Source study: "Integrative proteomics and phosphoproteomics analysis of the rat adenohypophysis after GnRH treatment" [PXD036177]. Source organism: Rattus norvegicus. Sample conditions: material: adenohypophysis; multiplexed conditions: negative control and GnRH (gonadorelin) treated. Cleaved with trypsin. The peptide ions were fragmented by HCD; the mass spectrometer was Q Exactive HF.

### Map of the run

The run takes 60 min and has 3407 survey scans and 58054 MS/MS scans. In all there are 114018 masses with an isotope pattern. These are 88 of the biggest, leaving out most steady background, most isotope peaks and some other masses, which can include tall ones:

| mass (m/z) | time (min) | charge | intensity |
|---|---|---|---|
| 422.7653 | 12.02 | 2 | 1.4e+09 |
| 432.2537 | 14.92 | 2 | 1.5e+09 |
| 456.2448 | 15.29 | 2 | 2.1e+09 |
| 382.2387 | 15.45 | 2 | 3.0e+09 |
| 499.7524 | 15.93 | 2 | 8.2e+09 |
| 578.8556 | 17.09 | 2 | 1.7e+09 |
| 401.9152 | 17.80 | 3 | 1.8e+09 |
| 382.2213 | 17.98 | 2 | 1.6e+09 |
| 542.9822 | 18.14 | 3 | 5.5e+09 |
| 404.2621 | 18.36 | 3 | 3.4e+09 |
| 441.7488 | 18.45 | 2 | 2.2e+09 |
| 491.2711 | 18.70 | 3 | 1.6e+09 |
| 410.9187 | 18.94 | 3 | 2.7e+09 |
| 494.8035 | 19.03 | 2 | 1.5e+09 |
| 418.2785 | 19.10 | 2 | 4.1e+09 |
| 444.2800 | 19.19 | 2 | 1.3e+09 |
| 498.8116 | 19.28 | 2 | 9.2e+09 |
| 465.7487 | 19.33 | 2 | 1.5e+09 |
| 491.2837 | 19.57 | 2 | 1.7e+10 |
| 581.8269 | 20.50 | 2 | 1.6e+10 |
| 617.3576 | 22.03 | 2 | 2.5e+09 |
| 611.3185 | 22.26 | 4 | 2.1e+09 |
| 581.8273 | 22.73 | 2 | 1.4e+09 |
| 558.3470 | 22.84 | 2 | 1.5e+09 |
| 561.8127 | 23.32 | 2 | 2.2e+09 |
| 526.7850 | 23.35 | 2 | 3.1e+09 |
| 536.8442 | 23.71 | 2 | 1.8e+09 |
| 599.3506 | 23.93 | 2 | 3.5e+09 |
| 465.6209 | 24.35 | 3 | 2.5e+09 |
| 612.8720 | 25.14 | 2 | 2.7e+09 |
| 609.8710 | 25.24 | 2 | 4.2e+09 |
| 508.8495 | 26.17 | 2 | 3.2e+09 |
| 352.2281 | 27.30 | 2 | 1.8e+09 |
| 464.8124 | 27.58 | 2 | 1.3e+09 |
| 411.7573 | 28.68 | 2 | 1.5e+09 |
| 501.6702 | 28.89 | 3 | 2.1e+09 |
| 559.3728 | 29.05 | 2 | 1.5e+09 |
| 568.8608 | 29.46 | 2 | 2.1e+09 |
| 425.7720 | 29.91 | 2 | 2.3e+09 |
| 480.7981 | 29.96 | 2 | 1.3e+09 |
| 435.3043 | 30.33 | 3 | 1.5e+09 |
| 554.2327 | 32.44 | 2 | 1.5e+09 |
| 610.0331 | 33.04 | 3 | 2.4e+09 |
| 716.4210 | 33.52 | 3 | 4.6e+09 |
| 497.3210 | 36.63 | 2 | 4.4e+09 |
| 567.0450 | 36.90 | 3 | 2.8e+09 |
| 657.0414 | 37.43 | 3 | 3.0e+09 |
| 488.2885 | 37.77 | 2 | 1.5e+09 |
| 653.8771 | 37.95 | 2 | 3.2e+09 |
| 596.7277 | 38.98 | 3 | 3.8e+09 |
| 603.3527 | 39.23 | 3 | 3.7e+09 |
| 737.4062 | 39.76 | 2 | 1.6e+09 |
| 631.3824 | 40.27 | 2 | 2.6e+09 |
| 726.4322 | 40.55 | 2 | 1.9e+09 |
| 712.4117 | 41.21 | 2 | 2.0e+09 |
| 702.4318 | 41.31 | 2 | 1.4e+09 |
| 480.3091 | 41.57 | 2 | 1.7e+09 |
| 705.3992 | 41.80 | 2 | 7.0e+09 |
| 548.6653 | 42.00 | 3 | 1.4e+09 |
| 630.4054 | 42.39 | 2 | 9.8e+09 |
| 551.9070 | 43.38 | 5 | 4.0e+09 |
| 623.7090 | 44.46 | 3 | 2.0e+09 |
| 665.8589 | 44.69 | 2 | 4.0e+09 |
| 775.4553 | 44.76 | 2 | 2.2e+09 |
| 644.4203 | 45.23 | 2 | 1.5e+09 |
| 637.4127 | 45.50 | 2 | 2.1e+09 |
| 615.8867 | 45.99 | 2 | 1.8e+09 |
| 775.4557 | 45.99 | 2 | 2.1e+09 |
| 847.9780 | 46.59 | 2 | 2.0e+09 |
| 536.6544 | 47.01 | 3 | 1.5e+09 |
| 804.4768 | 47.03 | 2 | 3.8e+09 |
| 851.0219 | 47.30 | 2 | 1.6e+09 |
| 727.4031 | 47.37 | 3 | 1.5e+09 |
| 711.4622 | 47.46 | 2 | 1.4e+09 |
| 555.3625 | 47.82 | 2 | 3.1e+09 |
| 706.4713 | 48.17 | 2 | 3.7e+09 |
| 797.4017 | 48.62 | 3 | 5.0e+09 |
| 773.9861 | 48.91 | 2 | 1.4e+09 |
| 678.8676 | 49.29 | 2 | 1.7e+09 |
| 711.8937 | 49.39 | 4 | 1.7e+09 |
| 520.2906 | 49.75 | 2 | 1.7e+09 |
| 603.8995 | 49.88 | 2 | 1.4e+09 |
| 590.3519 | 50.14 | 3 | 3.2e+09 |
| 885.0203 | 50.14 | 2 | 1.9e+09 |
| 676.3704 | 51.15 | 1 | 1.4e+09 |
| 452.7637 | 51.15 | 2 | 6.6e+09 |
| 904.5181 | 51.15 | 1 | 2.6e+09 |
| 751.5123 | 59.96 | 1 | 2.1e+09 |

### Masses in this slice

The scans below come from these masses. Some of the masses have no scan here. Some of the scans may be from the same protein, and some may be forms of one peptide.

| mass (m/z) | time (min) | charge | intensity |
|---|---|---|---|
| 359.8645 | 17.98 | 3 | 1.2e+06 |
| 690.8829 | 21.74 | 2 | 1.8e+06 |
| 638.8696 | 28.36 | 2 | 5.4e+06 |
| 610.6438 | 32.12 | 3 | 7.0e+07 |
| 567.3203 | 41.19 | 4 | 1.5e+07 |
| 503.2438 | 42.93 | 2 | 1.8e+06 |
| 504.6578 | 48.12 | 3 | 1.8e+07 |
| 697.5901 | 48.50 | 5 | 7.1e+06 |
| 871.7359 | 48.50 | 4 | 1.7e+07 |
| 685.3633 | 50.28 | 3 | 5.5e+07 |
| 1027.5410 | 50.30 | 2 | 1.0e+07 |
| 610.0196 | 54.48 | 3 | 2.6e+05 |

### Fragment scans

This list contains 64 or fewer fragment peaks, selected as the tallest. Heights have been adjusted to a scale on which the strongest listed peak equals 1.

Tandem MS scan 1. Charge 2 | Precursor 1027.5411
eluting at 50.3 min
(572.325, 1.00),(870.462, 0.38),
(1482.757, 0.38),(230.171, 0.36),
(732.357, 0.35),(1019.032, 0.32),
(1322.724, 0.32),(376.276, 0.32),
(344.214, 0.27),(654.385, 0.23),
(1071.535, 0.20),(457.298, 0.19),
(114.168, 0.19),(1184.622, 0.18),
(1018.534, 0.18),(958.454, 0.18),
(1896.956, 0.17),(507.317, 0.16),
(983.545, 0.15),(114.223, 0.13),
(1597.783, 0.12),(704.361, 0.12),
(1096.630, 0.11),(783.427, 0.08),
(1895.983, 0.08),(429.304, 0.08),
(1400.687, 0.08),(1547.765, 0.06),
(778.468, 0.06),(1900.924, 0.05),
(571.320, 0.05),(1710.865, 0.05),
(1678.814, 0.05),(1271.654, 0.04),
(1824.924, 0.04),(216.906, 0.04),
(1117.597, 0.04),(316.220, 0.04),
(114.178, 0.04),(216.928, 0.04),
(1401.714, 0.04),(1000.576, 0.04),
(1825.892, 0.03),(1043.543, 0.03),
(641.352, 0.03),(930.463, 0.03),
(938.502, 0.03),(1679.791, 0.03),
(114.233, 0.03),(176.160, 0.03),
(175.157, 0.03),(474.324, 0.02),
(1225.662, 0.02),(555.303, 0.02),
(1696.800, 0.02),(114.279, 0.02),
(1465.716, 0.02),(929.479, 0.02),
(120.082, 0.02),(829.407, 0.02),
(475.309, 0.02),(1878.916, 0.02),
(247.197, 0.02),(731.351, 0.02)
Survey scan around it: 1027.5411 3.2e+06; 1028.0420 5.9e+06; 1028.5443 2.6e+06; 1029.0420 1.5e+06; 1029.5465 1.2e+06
Putative peptide: (tmt)-NLDC(cam)PELISEFMK(tmt) - secure, 99%
From: Cbx5 protein (Cbx5, B2RYU7)
Labelled peaks:
mz,ion
572.325,b3+
870.462,y5+
1482.757,y10+
230.171,whole tag
732.357,b4+
1019.032,prec-NH3++
1322.724,y9+
376.276,y1+
344.214,b1+
654.385,y3+
1071.535,b7+
457.298,b2+
1184.622,b8+
1018.534,prec-H2O++
958.454,b6+
507.317,y2+
983.545,y6+
1597.783,y11+
704.361,a4+
1096.630,y7+
783.427,y4+
429.304,a2+
1400.687,b10+
1547.765,b11+
1710.865,y12+
1678.814,b12+
1271.654,b9+
316.220,a1+
1043.543,a7+
930.463,a6+
1225.662,y8+
555.303,b3-NH3+
120.082,imm(F)
829.407,b5+

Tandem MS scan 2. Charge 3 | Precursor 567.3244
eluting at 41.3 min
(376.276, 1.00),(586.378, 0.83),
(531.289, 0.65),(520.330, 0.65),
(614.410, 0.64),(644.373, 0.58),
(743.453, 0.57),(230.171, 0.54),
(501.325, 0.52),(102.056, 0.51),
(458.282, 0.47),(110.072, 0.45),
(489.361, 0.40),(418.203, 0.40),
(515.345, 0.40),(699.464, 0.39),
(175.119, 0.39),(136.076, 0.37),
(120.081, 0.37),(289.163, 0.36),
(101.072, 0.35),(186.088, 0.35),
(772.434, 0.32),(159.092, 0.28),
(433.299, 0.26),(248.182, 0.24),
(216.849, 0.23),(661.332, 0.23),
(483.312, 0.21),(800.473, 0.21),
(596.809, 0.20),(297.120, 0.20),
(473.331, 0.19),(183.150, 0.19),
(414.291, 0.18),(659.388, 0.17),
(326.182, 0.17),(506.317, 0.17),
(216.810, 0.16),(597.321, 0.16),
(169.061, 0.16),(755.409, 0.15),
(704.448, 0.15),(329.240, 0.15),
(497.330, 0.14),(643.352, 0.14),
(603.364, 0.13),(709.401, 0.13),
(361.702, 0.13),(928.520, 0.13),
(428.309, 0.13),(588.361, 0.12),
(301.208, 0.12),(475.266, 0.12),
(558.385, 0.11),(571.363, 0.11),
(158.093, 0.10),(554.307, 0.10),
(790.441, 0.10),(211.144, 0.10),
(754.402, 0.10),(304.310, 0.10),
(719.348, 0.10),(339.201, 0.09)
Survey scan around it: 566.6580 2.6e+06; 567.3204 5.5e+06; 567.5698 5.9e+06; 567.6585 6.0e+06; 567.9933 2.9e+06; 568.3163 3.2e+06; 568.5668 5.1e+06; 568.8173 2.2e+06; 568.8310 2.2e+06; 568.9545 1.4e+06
Putative peptide: (tmt)-ALSLEGQQLIENR - secure, 99%
From: Guanine nucleotide exchange factor DBS (Mcf2l, Q63406)
Labelled peaks:
mz,ion
531.289,y4+
614.410,b4+
644.373,y5+
743.453,b5+
230.171,whole tag
501.325,b3+
102.056,imm(E)
418.203,y3+
175.119,y1+
289.163,y2+
101.072,imm(Q)
772.434,y6+
483.312,b3-H2O+
800.473,b6+
473.331,a3+
414.291,b2+
755.409,y6-NH3+
301.208,b1+
158.093,y1-NH3+

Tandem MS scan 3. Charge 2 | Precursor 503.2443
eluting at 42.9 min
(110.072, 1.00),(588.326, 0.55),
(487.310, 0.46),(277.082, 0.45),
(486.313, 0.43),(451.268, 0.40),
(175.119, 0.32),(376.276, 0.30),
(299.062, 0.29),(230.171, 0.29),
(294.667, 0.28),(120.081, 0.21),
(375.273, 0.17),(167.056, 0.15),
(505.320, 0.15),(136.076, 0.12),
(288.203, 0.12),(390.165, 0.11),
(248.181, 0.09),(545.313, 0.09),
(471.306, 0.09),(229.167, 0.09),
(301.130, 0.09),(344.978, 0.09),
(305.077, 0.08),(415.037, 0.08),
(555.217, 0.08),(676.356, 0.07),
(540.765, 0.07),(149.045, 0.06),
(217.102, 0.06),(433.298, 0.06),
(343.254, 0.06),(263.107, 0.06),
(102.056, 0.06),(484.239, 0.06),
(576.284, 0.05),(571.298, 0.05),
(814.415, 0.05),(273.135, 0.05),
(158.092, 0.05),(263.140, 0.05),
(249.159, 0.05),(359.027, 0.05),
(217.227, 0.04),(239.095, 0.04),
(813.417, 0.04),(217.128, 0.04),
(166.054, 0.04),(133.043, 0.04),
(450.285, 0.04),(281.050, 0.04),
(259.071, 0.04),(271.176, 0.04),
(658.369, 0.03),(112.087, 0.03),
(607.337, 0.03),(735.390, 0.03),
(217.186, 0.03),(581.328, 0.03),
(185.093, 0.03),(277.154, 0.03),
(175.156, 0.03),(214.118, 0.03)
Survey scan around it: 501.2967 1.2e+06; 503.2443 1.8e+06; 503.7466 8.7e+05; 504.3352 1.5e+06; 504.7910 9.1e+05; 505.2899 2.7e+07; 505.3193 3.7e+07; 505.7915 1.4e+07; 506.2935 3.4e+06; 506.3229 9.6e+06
Putative peptide: (ac)-M(ox)DIHYLR - secure, 98%
From: CCR4-NOT transcription complex subunit 2 (Cnot2, A6IGN2)
Labelled peaks:
mz,ion
110.072,imm(H)
588.326,y4+
277.082,a2+
451.268,y3+
175.119,y1+
294.667,y4++
136.076,imm(Y)
288.203,y2+
390.165,a3+
301.130,HY internal
305.077,b2+
555.217,b4+
571.298,y4-NH3+
273.135,HY-CO internal
158.092,y1-NH3+
249.159,YL-CO internal
271.176,y2-NH3+
112.087,imm(R-NH3)
277.154,YL internal

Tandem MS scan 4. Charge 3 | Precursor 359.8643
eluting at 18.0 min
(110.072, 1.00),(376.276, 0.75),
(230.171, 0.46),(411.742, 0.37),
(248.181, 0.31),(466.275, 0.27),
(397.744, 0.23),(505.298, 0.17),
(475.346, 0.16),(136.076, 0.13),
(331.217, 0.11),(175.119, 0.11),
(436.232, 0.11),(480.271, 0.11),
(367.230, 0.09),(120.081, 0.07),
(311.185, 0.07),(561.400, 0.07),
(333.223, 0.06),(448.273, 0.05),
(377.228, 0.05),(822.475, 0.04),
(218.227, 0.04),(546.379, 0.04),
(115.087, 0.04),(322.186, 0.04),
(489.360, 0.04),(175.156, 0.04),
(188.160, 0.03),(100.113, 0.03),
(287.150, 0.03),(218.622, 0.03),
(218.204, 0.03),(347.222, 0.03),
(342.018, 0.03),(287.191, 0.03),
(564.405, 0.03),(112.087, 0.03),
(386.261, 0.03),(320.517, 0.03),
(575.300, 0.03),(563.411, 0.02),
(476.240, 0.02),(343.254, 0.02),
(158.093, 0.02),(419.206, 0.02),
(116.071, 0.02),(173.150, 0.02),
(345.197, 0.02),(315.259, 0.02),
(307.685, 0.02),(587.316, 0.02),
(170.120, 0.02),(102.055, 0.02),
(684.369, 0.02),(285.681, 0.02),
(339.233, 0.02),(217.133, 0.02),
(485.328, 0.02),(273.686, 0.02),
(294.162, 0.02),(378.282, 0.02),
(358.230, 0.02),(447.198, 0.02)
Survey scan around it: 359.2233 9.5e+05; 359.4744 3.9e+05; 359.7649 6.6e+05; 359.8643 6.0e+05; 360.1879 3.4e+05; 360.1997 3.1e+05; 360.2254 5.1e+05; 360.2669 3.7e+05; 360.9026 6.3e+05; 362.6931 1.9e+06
Putative peptide: (tmt)-FAGHNFR - secure, 98%
From: Gamma-enolase (Eno2, P07323)
Labelled peaks:
mz,ion
110.072,imm(H)
230.171,whole tag
505.298,b3+
175.119,y1+
436.232,y3+
120.081,imm(F)
448.273,b2+
322.186,y2+
287.150,y4++
218.622,y3++
112.087,imm(R-NH3)
158.093,y1-NH3+
419.206,y3-NH3+

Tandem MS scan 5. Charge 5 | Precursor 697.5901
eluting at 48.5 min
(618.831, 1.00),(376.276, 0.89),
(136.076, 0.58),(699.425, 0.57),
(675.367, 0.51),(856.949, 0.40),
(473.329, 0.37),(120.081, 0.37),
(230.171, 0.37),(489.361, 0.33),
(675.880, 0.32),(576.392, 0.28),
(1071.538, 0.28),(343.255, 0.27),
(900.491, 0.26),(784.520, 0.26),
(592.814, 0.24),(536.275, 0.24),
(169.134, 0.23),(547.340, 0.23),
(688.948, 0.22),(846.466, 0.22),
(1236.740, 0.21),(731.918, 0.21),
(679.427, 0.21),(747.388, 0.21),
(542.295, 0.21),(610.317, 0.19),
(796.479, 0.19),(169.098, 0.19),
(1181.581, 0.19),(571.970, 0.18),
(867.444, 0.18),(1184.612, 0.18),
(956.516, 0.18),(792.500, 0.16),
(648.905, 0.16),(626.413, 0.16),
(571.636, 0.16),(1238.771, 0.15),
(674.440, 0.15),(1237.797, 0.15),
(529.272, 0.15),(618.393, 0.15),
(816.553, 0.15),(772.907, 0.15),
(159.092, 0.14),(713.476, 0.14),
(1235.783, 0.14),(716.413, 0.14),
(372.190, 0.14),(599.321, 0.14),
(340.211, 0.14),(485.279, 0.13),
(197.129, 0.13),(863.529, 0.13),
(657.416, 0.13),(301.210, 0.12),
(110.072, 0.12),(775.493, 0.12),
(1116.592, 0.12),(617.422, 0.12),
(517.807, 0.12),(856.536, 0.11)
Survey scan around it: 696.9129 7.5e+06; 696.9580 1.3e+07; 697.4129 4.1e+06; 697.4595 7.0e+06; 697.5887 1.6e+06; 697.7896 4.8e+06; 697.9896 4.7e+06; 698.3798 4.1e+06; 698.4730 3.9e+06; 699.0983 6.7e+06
Putative peptide: (tmt)-HIAQLAGNSDLILPVPAFNVIN(deam)GGSHAGNK(tmt) - probable, 90%
From: Gamma-enolase (Eno2, P07323)
Labelled peaks:
mz,ion
618.831,b10++
376.276,y1+
675.367,b11++
856.949,y15++
120.081,imm(F)
230.171,whole tag
1071.538,y9+
592.814,y10++
536.275,y9++
547.340,y3+
731.918,b12++
610.317,b10-NH3++
571.970,y15+++ isotope
1184.612,y10+
956.516,y8+
792.500,b5+
571.636,y15+++
772.907,y13++
340.211,b4++
863.529,b6+
110.072,imm(H)
517.807,b8++

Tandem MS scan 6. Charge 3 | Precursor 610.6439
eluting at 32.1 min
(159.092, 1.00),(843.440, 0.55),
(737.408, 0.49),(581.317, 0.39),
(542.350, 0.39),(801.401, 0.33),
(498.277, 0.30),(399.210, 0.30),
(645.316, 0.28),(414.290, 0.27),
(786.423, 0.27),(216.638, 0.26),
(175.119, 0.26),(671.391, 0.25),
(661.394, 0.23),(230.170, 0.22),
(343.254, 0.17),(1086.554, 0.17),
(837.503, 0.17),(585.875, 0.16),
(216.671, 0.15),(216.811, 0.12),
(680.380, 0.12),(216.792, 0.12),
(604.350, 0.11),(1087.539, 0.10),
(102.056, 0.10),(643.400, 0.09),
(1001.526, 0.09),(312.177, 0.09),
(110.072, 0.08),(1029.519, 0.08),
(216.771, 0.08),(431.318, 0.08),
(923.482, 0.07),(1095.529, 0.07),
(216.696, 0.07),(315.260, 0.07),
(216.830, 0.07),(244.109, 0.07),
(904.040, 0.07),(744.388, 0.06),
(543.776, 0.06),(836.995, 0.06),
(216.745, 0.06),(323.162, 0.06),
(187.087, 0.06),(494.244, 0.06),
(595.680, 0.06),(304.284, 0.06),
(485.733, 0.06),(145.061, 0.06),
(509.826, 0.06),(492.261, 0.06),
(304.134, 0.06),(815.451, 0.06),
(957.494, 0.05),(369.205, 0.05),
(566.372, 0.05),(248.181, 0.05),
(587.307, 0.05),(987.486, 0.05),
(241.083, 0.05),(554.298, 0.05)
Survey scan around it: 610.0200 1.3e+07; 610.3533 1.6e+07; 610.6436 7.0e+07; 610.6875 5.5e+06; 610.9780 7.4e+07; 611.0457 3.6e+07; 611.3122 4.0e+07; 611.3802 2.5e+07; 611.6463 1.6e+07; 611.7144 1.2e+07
Putative peptide: (tmt)-LAQEN(deam)GWGVM(ox)VSHR - secure, 99%
From: Gamma-enolase (Eno2, P07323)
Labelled peaks:
mz,ion
159.092,imm(W)
843.440,b6+
737.408,y7-CH4SO+
581.317,y5-CH4SO+
542.350,b3+
801.401,y7+
498.277,y4+
399.210,y3+
645.316,y5+
414.290,b2+
786.423,b5+
175.119,y1+
671.391,b4+
230.170,whole tag
343.254,b1+
1086.554,b8+
680.380,y6-CH4SO+
102.056,imm(E)
643.400,a4+
1001.526,a7+
312.177,y2+
110.072,imm(H)
1029.519,b7+
923.482,y8-CH4SO+
1095.529,y10-CH4SO+
315.260,a1+
244.109,GW internal
744.388,y6+
323.162,y5++
494.244,y8++
485.733,y8-NH3++
304.134,GVM(ox) internal
815.451,a6+
987.486,y8+

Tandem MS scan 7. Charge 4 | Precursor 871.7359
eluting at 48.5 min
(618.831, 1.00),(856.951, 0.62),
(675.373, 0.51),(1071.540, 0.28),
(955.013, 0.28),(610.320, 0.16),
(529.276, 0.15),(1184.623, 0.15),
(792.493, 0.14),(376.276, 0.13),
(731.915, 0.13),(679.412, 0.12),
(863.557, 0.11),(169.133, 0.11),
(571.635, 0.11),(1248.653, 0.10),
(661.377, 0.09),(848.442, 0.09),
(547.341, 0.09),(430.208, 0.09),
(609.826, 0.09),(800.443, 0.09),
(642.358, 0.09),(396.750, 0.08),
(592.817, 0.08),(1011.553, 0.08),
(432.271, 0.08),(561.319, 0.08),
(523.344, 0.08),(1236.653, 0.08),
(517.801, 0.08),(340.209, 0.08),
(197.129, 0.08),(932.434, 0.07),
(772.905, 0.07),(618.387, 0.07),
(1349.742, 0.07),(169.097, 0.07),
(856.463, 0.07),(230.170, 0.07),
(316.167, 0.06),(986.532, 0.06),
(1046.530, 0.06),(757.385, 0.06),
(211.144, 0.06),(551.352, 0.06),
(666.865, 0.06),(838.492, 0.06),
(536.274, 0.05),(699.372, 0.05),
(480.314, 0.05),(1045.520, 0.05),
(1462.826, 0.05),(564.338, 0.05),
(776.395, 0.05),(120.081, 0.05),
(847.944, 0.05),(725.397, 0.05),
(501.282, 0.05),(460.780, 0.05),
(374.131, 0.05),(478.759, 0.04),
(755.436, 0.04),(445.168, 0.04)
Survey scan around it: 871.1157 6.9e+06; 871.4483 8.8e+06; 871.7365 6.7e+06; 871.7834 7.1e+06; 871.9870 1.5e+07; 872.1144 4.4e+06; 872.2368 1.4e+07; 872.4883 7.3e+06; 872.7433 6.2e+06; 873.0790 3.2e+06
The same neutral mass as scan 5, at another charge and at about the same time. Shared peaks include scan 5's y3+, y9+, y9++, y10+, y10++, y13++, y15++ and y15+++.
Putative peptide: (tmt)-HIAQLAGNSDLILPVPAFNVIN(deam)GGSHAGNK(tmt) - secure, 98%
From: Gamma-enolase (Eno2, P07323)
Labelled peaks:
mz,ion
618.831,b10++
856.951,y15++
675.373,b11++
1071.540,y9+
955.013,y17++
610.320,b10-NH3++
529.276,PAFNV internal
1184.623,y10+
792.493,b5+
376.276,y1+
731.915,b12++
679.412,b4+
169.133,PV-CO internal
571.635,y15+++
848.442,y15-NH3++
547.341,y3+
430.208,PAFN internal
609.826,b10-H2O++
642.358,PAFNVI internal
396.750,b5++
592.817,y10++
1011.553,y18++
432.271,b6++
561.319,b9++
1236.653,b10+
517.801,b8++
340.209,b4++
197.129,PV internal
772.905,y13++
1349.742,b11+
169.097,PA internal
230.170,whole tag
316.167,PAF internal
211.144,LP internal
551.352,b3+
666.865,b11-NH3++
536.274,y9++
699.372,y12++
480.314,b2+
1462.826,b12+
120.081,imm(F)
847.944,y15-H2O++
460.780,b7++
374.131,GNSD internal
478.759,y8++
755.436,y5+

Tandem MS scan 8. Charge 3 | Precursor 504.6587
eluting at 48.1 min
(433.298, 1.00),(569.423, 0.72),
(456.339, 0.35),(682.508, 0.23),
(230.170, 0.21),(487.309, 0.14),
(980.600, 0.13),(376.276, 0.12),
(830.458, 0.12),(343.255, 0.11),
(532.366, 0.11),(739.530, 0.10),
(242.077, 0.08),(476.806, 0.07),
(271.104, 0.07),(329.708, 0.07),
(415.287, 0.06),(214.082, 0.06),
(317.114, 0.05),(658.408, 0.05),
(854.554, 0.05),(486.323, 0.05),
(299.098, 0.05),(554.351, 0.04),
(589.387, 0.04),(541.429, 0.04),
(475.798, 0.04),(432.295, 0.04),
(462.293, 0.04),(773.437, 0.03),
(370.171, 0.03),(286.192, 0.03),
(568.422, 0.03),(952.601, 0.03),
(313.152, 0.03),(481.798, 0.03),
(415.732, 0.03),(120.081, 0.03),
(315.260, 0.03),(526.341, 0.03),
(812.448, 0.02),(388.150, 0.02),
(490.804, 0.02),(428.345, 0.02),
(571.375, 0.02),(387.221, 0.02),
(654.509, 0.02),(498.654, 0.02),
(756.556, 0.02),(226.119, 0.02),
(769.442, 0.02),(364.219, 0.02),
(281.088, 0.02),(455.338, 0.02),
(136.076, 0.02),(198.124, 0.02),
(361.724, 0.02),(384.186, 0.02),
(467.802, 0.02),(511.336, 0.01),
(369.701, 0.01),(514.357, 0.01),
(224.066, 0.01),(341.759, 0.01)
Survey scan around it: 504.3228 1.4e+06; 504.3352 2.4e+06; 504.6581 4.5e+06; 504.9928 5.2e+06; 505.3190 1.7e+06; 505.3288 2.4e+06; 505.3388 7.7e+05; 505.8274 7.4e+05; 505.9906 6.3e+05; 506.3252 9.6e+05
Putative peptide: (tmt)-ILLLGALGLPM(ox)R - probable, 90%
From: CCR4-NOT transcription complex subunit 2 (Cnot2, A6IGN2)
Labelled peaks:
mz,ion
569.423,b3+
456.339,b2+
682.508,b4+
230.170,whole tag
830.458,y8+
343.255,b1+
739.530,b5+
541.429,a3+
773.437,y7+
415.732,y8++
315.260,a1+
428.345,a2+
387.221,y7++
654.509,a4+
498.654,prec-H2O+++

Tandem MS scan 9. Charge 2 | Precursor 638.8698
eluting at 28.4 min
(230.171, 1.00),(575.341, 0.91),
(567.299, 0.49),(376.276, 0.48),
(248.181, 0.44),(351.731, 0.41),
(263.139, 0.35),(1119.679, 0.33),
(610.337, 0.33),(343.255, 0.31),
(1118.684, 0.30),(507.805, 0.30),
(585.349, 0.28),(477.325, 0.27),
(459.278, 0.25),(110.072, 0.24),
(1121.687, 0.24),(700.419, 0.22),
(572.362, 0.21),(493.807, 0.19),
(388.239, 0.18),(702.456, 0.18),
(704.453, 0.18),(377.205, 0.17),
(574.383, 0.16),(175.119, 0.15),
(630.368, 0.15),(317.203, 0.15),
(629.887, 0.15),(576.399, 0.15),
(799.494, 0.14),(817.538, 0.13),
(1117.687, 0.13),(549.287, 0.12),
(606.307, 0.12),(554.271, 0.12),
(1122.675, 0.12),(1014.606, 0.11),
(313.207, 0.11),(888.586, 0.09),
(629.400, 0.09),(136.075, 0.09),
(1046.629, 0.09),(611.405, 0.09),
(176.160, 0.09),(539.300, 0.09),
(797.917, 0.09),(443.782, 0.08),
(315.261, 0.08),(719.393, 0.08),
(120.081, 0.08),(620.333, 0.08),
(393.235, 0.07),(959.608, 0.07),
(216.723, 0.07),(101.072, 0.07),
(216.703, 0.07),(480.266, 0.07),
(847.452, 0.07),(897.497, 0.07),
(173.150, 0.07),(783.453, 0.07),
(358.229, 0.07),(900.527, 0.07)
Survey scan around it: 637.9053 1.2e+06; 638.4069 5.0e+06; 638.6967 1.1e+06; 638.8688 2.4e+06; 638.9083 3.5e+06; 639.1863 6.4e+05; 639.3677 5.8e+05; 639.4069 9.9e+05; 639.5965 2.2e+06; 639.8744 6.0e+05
Putative peptide: no confident match
Several fragments fit a peptide of similar m/z: (tmt)-SAALQVTK(tmt) (2+, m/z 638.41): y1+ 376.276, b2+ 388.239, b3+ 459.278, y2+ 477.325, b4+ 572.362, b5+ 700.419, y4+ 704.453, y5+ 817.538, y7+ 959.608

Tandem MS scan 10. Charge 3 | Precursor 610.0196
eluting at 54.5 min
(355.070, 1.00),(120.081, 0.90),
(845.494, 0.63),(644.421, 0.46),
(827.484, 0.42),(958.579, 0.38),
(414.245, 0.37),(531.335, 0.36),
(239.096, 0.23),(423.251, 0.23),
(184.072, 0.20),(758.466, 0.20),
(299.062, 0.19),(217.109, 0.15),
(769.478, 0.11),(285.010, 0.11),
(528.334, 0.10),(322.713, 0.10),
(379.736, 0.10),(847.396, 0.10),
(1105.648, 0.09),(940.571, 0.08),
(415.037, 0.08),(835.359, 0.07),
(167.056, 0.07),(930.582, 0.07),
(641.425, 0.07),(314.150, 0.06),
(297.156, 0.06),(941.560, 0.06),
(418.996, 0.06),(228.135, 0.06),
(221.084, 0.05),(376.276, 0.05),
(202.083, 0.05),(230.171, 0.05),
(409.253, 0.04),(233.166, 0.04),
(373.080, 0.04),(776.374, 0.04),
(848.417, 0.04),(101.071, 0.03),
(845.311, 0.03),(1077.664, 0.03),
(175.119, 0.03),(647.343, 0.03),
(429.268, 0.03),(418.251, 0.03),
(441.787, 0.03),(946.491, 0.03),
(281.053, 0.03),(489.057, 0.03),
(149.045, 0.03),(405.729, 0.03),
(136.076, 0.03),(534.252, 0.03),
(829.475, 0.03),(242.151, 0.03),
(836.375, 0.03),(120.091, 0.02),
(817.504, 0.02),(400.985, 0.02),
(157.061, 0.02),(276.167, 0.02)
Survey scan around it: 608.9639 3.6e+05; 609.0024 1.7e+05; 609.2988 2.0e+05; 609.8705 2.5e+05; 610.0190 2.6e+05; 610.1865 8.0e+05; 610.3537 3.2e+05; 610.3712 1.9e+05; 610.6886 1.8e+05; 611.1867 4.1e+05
Putative peptide: (tmt)-AQVLQLVAELEETR - probable, 90%
From: Coiled-coil domain containing 136 (Ccdc136, D4AAR7)
Labelled peaks:
mz,ion
769.478,b5+
528.334,b3+
641.425,b4+
230.171,whole tag
776.374,y6+
101.071,imm(Q)
175.119,y1+
647.343,y5+
429.268,b2+
946.491,y8+
534.252,y4+
276.167,y2+

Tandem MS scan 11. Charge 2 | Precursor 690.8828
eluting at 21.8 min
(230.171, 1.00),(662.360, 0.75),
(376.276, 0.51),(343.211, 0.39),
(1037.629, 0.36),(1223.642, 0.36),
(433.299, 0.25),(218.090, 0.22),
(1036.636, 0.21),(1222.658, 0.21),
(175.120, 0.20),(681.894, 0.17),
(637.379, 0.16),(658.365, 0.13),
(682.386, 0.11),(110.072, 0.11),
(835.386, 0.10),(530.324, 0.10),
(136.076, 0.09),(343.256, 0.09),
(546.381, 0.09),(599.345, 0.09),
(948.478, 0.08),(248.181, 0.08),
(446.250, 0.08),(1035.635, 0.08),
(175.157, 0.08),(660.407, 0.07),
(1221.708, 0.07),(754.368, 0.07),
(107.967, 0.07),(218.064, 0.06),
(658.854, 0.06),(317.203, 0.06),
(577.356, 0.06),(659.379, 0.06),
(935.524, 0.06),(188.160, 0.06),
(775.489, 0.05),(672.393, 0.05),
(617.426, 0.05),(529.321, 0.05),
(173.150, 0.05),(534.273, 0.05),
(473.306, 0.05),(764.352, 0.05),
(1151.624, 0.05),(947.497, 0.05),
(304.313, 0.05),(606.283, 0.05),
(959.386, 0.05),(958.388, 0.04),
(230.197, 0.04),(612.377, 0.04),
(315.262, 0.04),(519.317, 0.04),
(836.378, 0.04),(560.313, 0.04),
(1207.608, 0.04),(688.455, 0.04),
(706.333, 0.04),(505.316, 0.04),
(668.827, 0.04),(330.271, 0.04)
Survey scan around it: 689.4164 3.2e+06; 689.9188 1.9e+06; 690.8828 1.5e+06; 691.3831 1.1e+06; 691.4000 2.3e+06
Putative peptide: (tmt)-SEC(cam)SAALGK(tmt) - secure, 99%
From: Chromodomain-helicase-DNA-binding protein 5 (Chd5, D3ZD32)
Labelled peaks:
mz,ion
230.171,whole tag
376.276,y1+
433.299,y2+
681.894,prec-H2O++
835.386,b6+
546.381,y3+
948.478,b7+
446.250,b2+
317.203,b1+
935.524,y7+
775.489,y6+
617.426,y4+
764.352,b5+
606.283,b3+
688.455,y5+

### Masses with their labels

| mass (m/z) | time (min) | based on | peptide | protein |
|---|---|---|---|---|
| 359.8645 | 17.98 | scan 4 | (tmt)-FAGHNFR | Eno2 |
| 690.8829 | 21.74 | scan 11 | (tmt)-SEC(cam)SAALGK(tmt) | Chd5 |
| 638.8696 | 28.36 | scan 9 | unassigned | - |
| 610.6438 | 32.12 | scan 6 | (tmt)-LAQEN(deam)GWGVM(ox)VSHR | Eno2 |
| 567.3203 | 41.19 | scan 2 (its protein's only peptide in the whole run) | (tmt)-ALSLEGQQLIENR | Mcf2l (rests on one peptide) |
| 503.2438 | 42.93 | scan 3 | (ac)-M(ox)DIHYLR | Cnot2 |
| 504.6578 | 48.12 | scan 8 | (tmt)-ILLLGALGLPM(ox)R | Cnot2 |
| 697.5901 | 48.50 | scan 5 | (tmt)-HIAQLAGNSDLILPVPAFNVIN(deam)GGSHAGNK(tmt) | Eno2 |
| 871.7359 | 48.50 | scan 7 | (tmt)-HIAQLAGNSDLILPVPAFNVIN(deam)GGSHAGNK(tmt) | Eno2 |
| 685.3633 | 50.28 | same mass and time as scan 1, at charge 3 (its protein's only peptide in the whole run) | (tmt)-NLDC(cam)PELISEFMK(tmt) | Cbx5 (rests on one peptide) |
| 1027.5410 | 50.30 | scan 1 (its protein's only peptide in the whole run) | (tmt)-NLDC(cam)PELISEFMK(tmt) | Cbx5 (rests on one peptide) |
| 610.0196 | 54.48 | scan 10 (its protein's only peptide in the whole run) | (tmt)-AQVLQLVAELEETR | Ccdc136 (rests on one peptide) |

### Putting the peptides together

- Scans 3 and 8: 2 peptides of CCR4-NOT transcription complex subunit 2 (Cnot2, A6IGN2). These scans cover residues 1-7 and 13-24 of its 477 residues.
- Scans 4, 5, 6 and 7: 3 peptides of Gamma-enolase (Eno2, P07323). These scans cover residues 133-162, 359-372 and 423-429 of its 434 residues.